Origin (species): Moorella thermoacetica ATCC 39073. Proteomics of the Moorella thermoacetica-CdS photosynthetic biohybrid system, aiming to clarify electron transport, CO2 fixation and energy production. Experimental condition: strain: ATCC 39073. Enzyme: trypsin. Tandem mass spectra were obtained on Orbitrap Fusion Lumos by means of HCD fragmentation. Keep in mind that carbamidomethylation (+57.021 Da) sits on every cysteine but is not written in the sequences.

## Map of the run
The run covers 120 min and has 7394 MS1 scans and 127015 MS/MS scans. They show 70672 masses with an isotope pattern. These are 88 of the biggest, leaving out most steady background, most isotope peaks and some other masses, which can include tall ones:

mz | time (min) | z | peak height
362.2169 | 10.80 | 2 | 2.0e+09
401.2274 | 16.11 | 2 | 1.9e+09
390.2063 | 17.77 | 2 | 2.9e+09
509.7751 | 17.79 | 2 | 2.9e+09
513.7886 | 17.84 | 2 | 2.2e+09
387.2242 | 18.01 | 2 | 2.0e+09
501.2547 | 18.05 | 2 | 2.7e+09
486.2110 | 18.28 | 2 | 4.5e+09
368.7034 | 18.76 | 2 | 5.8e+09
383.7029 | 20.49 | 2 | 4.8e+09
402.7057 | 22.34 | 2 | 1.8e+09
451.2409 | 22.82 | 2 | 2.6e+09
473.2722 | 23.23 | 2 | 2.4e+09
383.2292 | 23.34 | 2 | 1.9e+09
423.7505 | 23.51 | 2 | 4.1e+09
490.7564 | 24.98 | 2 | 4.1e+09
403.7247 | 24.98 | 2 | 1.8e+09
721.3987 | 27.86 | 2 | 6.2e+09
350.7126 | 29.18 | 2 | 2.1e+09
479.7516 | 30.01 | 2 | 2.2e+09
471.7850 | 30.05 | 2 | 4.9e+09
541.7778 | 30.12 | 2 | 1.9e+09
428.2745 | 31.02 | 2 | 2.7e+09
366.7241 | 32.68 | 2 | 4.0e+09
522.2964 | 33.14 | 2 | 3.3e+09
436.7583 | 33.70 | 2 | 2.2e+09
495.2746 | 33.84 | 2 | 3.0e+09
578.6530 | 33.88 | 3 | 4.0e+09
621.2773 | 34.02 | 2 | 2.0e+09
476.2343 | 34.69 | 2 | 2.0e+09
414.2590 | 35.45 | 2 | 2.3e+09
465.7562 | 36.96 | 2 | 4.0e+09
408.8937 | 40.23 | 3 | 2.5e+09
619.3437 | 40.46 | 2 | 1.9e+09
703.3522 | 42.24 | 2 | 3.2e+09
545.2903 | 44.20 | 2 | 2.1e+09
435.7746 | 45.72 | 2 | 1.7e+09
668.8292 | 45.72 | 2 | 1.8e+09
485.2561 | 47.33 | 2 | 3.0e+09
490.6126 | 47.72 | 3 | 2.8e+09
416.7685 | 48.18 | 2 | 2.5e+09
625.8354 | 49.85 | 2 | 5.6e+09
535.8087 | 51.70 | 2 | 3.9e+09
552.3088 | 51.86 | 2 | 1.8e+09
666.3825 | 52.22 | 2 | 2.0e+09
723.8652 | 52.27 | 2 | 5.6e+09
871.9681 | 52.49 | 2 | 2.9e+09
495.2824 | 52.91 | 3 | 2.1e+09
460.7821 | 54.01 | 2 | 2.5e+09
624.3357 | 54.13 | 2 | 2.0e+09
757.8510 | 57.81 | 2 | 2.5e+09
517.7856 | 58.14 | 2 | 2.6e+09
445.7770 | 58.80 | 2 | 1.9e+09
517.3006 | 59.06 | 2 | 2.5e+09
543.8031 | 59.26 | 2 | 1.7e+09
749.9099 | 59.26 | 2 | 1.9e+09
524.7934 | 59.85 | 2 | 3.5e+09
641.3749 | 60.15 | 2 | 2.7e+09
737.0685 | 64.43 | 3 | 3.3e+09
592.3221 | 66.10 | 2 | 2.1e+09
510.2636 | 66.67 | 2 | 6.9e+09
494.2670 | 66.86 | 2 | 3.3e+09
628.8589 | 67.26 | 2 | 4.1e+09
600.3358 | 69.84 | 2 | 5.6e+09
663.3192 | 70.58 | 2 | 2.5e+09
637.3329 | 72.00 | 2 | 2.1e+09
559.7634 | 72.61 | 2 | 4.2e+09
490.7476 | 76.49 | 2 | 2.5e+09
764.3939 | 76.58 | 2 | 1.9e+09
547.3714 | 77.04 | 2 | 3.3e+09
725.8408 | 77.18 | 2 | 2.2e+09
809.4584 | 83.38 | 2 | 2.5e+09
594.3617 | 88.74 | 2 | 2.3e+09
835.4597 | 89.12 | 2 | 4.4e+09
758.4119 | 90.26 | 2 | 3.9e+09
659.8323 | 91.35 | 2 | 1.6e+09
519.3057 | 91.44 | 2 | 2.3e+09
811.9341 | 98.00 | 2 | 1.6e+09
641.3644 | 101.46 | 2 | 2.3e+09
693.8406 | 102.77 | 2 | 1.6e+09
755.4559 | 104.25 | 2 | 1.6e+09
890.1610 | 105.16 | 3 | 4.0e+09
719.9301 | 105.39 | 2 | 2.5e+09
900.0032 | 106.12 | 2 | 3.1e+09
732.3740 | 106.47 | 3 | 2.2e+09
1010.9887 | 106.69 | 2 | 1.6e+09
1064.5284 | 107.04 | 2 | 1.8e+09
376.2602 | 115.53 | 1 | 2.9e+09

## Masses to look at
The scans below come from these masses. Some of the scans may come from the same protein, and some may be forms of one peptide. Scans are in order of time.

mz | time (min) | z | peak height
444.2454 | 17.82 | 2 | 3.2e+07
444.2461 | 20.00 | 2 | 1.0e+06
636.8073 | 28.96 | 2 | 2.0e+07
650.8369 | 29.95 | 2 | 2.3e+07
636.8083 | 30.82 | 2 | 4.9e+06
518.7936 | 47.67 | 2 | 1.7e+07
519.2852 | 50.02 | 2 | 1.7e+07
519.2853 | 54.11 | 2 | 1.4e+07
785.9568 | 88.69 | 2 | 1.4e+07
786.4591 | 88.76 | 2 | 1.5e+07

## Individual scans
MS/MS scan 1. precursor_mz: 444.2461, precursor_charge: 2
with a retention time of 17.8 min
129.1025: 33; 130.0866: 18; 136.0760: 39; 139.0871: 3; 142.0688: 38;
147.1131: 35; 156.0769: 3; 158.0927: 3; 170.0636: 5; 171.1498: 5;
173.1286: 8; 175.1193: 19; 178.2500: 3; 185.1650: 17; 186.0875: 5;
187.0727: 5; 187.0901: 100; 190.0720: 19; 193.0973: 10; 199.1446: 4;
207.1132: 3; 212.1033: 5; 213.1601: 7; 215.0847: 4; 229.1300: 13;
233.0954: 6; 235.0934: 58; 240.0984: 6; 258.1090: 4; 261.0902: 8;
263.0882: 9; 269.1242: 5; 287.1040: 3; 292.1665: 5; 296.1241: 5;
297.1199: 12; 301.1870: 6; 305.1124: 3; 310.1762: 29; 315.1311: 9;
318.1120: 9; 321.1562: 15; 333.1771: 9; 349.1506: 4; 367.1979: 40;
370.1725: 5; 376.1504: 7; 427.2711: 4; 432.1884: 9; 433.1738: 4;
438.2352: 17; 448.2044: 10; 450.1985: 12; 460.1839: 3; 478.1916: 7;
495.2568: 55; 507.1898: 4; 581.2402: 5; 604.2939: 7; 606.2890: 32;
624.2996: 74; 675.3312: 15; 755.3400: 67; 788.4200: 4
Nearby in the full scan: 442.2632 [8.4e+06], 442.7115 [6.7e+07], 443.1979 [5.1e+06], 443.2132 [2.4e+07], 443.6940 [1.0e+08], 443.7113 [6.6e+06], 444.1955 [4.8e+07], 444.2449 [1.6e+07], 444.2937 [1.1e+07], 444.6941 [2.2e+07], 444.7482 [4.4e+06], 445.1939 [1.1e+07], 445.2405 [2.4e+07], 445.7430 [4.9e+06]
Peak identities: 129.1025 y1-H2O | 130.0866 y1-NH3 | 147.1131 y1 | 185.1650 a2 | 213.1601 b2 | 333.1771 y3 | 448.2044 y4 | 604.2939 y6 | 675.3312 y7 | 788.4200 y8
Peptide call: VLAGVDGEK
Certainty: 90%
Competing matches: none

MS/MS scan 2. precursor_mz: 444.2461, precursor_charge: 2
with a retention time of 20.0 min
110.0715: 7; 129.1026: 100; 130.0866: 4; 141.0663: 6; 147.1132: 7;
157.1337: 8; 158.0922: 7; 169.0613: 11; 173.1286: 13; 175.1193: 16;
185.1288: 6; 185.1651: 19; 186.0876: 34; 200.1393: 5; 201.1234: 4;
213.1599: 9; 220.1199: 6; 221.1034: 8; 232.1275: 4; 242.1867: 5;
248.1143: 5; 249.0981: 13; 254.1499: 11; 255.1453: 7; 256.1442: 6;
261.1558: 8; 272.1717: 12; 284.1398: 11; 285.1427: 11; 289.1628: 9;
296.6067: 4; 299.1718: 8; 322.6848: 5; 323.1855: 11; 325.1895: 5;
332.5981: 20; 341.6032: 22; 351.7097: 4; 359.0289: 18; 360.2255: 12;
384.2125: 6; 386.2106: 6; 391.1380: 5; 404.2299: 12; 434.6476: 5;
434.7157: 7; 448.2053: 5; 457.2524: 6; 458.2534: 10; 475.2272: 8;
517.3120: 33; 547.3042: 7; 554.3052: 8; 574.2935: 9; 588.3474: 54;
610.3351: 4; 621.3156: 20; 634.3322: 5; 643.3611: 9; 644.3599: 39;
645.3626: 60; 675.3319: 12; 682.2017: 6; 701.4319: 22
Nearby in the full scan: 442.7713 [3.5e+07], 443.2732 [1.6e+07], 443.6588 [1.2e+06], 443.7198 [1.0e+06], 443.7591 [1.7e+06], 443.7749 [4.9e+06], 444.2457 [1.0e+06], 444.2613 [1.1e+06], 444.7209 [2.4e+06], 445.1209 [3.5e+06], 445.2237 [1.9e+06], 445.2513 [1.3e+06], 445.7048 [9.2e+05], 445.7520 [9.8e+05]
Same precursor as scan 1, but 2 min later. Recurring here: scan 1's b2, y1, y4 and y7.
Peak identities: 129.1026 y1-H2O | 130.0866 y1-NH3 | 147.1132 y1 | 185.1651 a2 | 213.1599 b2 | 448.2053 y4 | 675.3319 y7
Peptide call: VLAGVDGEK
Certainty: 65%
Competing matches: none
Further peaks fit a co-eluting peptide: ANIAIQTR/2 at m/z 443.76, with 175.1193 y1 | 186.0876 b2 | 299.1718 b3 | 517.3120 y4 | 588.3474 y5 | 701.4319 y6

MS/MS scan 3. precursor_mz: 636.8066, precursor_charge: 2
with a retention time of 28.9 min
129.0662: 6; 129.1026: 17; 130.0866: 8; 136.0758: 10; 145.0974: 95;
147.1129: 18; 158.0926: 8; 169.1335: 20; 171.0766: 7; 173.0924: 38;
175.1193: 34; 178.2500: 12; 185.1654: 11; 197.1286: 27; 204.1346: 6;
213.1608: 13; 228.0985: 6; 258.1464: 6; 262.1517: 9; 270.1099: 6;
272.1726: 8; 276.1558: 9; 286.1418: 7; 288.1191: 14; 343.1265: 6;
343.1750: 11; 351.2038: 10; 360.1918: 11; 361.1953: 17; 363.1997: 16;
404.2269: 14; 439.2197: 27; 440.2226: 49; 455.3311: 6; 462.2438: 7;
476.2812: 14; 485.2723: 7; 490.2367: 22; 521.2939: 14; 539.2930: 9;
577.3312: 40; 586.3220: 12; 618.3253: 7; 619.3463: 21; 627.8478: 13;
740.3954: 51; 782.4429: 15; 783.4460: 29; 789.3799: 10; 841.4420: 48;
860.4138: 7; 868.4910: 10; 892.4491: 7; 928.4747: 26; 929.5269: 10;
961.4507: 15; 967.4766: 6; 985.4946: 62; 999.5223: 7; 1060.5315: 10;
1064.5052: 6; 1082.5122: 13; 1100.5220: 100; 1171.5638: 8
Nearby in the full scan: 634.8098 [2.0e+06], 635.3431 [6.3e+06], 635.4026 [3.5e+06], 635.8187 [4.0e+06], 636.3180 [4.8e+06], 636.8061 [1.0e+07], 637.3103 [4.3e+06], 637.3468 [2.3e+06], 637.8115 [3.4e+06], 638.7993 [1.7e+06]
Peak identities: 136.0758 immonium Y | 145.0974 a2 | 158.0926 y1-NH3 | 173.0924 b2 | 175.1193 y1 | 262.1517 y2 | 270.1099 b3-H2O | 288.1191 b3 | 363.1997 y3 | 476.2812 y4 | 577.3312 y5 | 740.3954 y6 | 841.4420 y7 | 928.4747 y8 | 967.4766 y9-H2O | 985.4946 y9 | 1082.5122 y10-H2O | 1100.5220 y10 | 1171.5638 y11
Peptide call: TADGSTYTLTSR
Certainty: 99%
Competing matches: none
Further peaks fit a co-eluting peptide: RADVVLVDTAGR/2 at m/z 636.36, with 343.1750 b3 | 404.2269 y4 | 618.3253 y6 | 868.4910 b8

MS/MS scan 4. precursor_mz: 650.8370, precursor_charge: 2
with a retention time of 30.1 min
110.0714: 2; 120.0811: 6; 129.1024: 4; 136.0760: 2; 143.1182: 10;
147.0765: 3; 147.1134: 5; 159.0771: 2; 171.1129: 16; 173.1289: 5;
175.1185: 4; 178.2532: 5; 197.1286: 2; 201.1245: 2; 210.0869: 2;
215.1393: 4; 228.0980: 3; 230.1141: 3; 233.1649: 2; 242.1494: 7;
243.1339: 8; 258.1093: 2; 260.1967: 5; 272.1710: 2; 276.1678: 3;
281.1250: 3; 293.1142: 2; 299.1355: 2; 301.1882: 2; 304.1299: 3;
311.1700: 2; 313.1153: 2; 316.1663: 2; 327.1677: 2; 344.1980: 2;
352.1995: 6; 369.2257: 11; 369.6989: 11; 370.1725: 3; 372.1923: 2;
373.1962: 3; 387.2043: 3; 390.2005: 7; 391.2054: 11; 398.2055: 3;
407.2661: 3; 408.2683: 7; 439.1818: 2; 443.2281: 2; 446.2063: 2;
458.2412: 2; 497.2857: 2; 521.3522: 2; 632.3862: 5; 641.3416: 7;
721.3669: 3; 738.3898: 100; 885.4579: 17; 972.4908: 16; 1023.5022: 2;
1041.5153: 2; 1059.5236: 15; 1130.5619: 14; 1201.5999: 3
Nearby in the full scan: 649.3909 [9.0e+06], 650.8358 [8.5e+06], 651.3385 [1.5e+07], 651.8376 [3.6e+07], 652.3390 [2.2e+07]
Peak identities: 120.0811 immonium F | 143.1182 a2 | 159.0771 int(AS) | 171.1129 b2 | 175.1185 y1 | 230.1141 int(AAS) | 242.1494 b3 | 272.1710 y2 | 311.1700 b4-H2O | 352.1995 y3-NH3 | 369.2257 y3 | 369.6989 y7^2 | 370.1725 int(PGSQ) | 398.2055 b5-H2O | 443.2281 y8^2 | 497.2857 y4 | 641.3416 y6 | 721.3669 y7-NH3 | 738.3898 y7 | 885.4579 y8 | 972.4908 y9 | 1041.5153 y10-H2O | 1059.5236 y10 | 1130.5619 y11 | 1201.5999 y12
Peptide call: VAASSFPGSQPPR
Certainty: 99%
Competing matches: none

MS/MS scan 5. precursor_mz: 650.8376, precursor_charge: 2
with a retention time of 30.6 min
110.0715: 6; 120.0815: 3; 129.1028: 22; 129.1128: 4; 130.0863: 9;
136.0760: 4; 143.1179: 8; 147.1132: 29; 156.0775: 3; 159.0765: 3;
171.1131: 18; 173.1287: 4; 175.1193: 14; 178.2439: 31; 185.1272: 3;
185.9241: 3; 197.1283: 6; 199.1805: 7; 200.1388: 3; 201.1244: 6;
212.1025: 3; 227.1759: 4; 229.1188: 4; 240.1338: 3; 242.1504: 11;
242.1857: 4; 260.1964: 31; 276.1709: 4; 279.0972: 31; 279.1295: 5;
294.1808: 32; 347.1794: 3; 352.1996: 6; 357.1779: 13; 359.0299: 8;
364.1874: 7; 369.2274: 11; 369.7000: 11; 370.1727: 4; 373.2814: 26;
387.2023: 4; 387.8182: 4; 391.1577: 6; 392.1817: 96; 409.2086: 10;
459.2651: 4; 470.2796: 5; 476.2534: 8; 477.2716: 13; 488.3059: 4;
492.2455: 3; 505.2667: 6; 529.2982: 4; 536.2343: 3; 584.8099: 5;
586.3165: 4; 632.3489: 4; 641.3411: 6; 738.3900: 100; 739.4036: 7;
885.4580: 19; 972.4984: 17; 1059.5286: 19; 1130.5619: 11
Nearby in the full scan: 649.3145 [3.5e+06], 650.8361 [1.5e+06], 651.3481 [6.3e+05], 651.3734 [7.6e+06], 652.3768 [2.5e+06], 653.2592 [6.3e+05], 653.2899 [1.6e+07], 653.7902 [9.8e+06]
The same precursor as scan 4. The peaks in common include that scan's y3, y6, y7, y7^2, y8, y9, y10 and y11.
Peak identities: 120.0815 immonium F | 129.1128 immonium R | 143.1179 a2 | 171.1131 b2 | 175.1193 y1 | 242.1504 b3 | 352.1996 y3-NH3 | 369.2274 y3 | 369.7000 y7^2 | 370.1727 int(PGSQ) | 641.3411 y6 | 738.3900 y7 | 885.4580 y8 | 972.4984 y9 | 1059.5286 y10 | 1130.5619 y11
Peptide call: VAASSFPGSQPPR
Certainty: 99%
Competing matches: none

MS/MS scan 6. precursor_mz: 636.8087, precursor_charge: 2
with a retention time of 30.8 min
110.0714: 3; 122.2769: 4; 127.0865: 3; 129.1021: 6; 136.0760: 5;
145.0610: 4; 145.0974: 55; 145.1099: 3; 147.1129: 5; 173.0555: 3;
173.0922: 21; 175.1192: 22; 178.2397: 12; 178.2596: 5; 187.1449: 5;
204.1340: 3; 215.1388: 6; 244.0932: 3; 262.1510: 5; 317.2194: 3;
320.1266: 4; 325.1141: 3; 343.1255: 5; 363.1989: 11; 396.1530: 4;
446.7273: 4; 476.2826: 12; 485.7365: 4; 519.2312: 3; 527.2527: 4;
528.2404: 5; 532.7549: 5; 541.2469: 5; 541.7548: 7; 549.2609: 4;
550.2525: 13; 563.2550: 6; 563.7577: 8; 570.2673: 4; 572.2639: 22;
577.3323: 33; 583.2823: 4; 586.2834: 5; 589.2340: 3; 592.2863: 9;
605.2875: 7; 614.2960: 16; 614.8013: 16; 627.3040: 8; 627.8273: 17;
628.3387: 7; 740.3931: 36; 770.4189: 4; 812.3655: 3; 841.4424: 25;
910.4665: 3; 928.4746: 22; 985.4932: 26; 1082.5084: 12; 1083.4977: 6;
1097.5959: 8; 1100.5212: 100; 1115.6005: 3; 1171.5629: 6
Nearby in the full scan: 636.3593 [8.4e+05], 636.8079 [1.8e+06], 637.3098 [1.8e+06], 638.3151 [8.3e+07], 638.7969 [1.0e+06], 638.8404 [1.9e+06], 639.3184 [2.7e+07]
Same precursor as scan 3, but 2 min later. The peaks in common include scan 3's y4, y5, y6, y7, y8, y9, y10 and y11.
Peak identities: 136.0760 immonium Y | 145.0610 int(GS) | 145.0974 a2 | 173.0555 int(DG) | 173.0922 b2 | 175.1192 y1 | 187.1449 int(TL-CO) | 215.1388 int(TL) | 244.0932 int(ADG) | 262.1510 y2 | 363.1989 y3 | 476.2826 y4 | 541.7548 y10-H2O^2 | 577.3323 y5 | 586.2834 y11^2 | 740.3931 y6 | 841.4424 y7 | 910.4665 y8-H2O | 928.4746 y8 | 985.4932 y9 | 1082.5084 y10-H2O | 1083.4977 y10-NH3 | 1100.5212 y10 | 1171.5629 y11
Peptide call: TADGSTYTLTSR
Certainty: 99%
Competing matches: none

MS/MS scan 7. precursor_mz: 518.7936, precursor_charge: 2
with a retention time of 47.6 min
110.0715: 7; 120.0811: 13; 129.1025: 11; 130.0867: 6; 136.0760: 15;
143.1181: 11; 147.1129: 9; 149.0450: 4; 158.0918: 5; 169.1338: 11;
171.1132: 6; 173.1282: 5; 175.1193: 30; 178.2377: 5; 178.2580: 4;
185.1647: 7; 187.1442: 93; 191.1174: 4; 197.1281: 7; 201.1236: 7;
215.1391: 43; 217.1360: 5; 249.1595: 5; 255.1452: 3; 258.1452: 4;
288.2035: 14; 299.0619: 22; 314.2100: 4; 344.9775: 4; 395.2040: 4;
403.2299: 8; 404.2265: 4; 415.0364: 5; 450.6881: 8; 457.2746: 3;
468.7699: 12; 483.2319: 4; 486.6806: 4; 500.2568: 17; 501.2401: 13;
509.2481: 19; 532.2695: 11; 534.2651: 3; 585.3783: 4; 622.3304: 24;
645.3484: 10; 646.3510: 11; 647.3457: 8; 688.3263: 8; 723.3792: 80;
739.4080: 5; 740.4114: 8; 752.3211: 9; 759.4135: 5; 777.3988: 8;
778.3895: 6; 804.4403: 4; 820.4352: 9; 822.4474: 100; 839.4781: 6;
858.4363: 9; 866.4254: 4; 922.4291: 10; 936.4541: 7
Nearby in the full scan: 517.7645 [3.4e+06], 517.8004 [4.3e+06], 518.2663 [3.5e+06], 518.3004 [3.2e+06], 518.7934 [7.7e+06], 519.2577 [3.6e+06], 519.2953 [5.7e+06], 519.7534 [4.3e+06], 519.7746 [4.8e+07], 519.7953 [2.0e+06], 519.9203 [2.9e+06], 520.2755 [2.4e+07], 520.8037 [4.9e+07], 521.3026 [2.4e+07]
Peak identities: 136.0760 immonium Y | 158.0918 y1-NH3 | 173.1282 int(VT-CO) | 175.1193 y1 | 187.1442 a2 | 197.1281 b2-H2O | 201.1236 int(VT) | 215.1391 b2 | 314.2100 b3 | 395.2040 y3 | 509.2481 y4 | 622.3304 y5 | 723.3792 y6 | 804.4403 y7-H2O | 822.4474 y7
Peptide call: TLVTLNGYR
Certainty: 50%
Competing matches: TLVTINGYR - 50%
These differ only by I and L, which have the same mass.

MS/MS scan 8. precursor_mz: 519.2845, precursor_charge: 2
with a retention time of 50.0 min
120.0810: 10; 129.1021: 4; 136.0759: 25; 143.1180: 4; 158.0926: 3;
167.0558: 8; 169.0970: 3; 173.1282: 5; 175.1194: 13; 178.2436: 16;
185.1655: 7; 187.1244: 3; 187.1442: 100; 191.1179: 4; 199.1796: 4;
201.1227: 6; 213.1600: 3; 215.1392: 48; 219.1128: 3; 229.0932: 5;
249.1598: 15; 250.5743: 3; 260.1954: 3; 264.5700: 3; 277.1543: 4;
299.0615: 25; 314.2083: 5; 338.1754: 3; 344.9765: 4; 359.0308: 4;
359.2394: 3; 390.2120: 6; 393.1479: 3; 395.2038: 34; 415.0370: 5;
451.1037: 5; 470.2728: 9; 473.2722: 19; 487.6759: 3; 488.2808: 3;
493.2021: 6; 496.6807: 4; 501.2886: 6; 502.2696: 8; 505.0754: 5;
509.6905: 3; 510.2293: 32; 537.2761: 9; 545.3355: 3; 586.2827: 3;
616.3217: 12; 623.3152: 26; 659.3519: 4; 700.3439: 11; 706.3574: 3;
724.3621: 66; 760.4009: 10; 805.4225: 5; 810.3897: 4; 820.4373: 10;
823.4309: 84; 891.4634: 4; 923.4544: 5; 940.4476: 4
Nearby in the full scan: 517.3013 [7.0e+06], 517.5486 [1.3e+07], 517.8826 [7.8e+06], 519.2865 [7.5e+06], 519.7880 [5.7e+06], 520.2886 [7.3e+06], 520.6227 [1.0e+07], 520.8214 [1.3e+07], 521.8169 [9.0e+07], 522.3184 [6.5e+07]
Peak identities: 136.0759 immonium Y | 158.0926 y1-NH3 | 173.1282 int(VT-CO) | 175.1194 y1 | 185.1655 int(LV-CO) | 187.1442 a2 | 201.1227 int(VT) | 213.1600 int(LV) | 215.1392 b2 | 314.2083 b3 | 395.2038 y3 | 493.2021 y4-NH3 | 510.2293 y4 | 623.3152 y5 | 706.3574 y6-H2O | 724.3621 y6 | 805.4225 y7-H2O | 823.4309 y7
Peptide call: TLVTLN(+0.98)GYR
Certainty: 50%
Competing matches: TLVTIN(+0.98)GYR - 50%
These differ only by I and L, which have the same mass.

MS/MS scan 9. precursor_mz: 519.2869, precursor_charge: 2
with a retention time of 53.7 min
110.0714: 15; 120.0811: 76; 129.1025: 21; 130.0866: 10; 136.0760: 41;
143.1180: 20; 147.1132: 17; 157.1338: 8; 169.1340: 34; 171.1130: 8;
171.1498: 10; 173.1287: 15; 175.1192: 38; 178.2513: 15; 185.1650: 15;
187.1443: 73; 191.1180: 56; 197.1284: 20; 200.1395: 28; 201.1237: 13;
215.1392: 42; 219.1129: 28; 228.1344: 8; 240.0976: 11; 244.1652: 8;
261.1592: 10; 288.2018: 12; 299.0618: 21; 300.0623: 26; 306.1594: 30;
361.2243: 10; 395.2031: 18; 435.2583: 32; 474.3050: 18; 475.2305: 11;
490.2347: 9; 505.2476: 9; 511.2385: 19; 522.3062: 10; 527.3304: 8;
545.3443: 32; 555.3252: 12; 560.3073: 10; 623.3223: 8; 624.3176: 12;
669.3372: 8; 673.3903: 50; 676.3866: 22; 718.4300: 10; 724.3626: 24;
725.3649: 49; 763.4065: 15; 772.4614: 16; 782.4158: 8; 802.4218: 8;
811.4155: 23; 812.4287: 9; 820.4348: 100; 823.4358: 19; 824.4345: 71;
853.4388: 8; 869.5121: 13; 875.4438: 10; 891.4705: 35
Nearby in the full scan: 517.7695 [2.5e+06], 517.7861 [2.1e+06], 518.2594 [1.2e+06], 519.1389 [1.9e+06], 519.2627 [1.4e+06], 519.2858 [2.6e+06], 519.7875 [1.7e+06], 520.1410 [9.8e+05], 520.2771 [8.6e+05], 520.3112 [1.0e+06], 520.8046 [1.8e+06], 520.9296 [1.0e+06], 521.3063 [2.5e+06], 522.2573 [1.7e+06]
Peak identities: 136.0760 immonium Y | 175.1192 y1 | 187.1443 a2 | 197.1284 b2-H2O | 215.1392 b2 | 395.2031 y3 | 623.3223 y5 | 724.3626 y6 | 823.4358 y7
Peptide call: TLVTLN(+0.98)GYR
Certainty: 35%
Competing matches: TLVTIN(+0.98)GYR - 35%
These differ only by I and L, which have the same mass.

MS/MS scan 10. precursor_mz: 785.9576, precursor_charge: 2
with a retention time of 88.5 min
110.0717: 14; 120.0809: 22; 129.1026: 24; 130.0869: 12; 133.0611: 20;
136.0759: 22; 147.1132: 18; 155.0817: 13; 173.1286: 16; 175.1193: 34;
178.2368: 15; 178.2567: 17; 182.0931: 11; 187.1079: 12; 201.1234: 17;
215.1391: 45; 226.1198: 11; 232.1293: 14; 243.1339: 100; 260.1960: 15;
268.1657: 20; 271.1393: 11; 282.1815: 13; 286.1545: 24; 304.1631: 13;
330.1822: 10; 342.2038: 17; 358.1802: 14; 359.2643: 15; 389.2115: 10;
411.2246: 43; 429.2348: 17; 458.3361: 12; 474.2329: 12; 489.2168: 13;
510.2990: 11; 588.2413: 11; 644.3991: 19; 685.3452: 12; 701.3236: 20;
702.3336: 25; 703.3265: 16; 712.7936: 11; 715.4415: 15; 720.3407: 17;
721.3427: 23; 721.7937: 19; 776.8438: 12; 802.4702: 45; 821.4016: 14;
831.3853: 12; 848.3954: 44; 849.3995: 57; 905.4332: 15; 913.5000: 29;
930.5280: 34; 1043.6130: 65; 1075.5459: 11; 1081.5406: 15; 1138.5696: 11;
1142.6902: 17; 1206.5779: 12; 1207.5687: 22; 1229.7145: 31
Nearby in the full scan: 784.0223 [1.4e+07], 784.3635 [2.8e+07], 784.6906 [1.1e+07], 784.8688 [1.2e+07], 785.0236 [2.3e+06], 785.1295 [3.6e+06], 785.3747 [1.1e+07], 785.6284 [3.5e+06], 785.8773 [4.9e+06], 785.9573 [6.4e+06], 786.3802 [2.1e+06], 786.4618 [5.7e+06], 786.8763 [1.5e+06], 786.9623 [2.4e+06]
Peak identities: 129.1026 y1-H2O | 130.0869 y1-NH3 | 147.1132 y1 | 187.1079 int(VS) | 215.1391 a2 | 243.1339 b2 | 260.1960 y2 | 342.2038 b3 | 359.2643 y3 | 411.2246 b4-H2O | 429.2348 b4 | 458.3361 y4 | 510.2990 b5-H2O | 644.3991 y6 | 715.4415 y7 | 802.4702 y8 | 913.5000 y9-NH3 | 930.5280 y9 | 1043.6130 y10 | 1142.6902 y11 | 1229.7145 y12
Peptide call: LEVSVLQSAGEVVLK
Certainty: 99%
Competing matches: none

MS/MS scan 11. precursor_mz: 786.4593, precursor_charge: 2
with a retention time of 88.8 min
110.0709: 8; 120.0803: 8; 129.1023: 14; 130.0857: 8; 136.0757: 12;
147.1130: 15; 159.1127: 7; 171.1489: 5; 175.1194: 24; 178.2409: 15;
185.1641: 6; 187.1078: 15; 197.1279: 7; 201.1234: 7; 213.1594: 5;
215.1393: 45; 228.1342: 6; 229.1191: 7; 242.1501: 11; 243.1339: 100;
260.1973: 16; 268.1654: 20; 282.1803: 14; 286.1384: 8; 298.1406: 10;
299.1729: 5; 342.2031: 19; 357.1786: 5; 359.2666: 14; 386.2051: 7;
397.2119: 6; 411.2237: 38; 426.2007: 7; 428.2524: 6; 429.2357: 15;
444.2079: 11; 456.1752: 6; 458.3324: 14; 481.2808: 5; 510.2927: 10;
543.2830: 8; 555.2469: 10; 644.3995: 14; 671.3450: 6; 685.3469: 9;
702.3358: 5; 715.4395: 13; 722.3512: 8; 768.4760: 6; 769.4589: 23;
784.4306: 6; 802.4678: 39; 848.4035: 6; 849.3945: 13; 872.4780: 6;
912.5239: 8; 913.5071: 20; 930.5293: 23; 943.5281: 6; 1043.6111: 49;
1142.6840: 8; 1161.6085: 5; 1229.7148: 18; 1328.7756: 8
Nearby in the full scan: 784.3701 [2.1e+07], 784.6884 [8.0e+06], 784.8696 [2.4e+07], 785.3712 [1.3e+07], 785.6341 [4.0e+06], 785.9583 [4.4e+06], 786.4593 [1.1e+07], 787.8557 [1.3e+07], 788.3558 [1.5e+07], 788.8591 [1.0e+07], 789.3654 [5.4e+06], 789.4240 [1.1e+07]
Peak identities: 129.1023 y1-H2O | 130.0857 y1-NH3 | 147.1130 y1 | 159.1127 int(VS-CO) | 185.1641 int(VL-CO) | 187.1078 int(VS) | 201.1234 int(EV-CO) | 213.1594 int(VL) | 215.1393 a2 | 229.1191 int(EV) | 242.1501 int(LQ) | 243.1339 b2 | 260.1973 y2 | 286.1384 int(GEV) | 342.2031 b3 | 357.1786 int(AGEV) | 359.2666 y3 | 411.2237 b4-H2O | 428.2524 int(SVLQ) | 429.2357 b4 | 458.3324 y4 | 510.2927 b5-H2O | 644.3995 y6 | 715.4395 y7 | 802.4678 y8 | 912.5239 y9-H2O | 913.5071 y9-NH3 | 930.5293 y9 | 1043.6111 y10 | 1142.6840 y11 | 1229.7148 y12 | 1328.7756 y13
Peptide call: LEVSVLQSAGEVVLK selected as M+1
Certainty: 99%
Competing matches: none

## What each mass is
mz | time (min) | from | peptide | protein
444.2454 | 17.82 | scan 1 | VLAGVDGEK | Peptidase S8 and S53, subtilisin, kexin, sedolisin (Q2RFZ3)
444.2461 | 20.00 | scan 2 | VLAGVDGEK (uncertain) | Peptidase S8 and S53, subtilisin, kexin, sedolisin (Q2RFZ3), if the peptide is right
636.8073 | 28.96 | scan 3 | TADGSTYTLTSR | Peptidase S8 and S53, subtilisin, kexin, sedolisin (Q2RFZ3)
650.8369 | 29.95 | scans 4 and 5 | VAASSFPGSQPPR | Peptidase S8 and S53, subtilisin, kexin, sedolisin (Q2RFZ3)
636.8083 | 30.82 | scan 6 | TADGSTYTLTSR | Peptidase S8 and S53, subtilisin, kexin, sedolisin (Q2RFZ3)
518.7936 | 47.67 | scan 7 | TLVTLNGYR (I or L uncertain) | Peptidase S8 and S53, subtilisin, kexin, sedolisin (Q2RFZ3)
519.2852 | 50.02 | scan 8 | TLVTLN(+0.98)GYR (I or L uncertain) | Peptidase S8 and S53, subtilisin, kexin, sedolisin (Q2RFZ3)
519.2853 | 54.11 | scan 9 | TLVTLN(+0.98)GYR (only a guess) | Peptidase S8 and S53, subtilisin, kexin, sedolisin (Q2RFZ3), if the peptide is right
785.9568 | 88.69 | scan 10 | LEVSVLQSAGEVVLK | Peptidase S8 and S53, subtilisin, kexin, sedolisin (Q2RFZ3)
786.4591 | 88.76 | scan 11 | LEVSVLQSAGEVVLK selected as M+1 | Peptidase S8 and S53, subtilisin, kexin, sedolisin (Q2RFZ3)

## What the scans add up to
- Scans 1, 3, 4, 5, 6, 7, 8, 10 and 11: 5 peptides of Peptidase S8 and S53, subtilisin, kexin, sedolisin (Moth_2364, Q2RFZ3). These scans cover residues 866-874, 879-899 and 927-954 of its 1234 residues. Scans 2 and 9 may belong here too.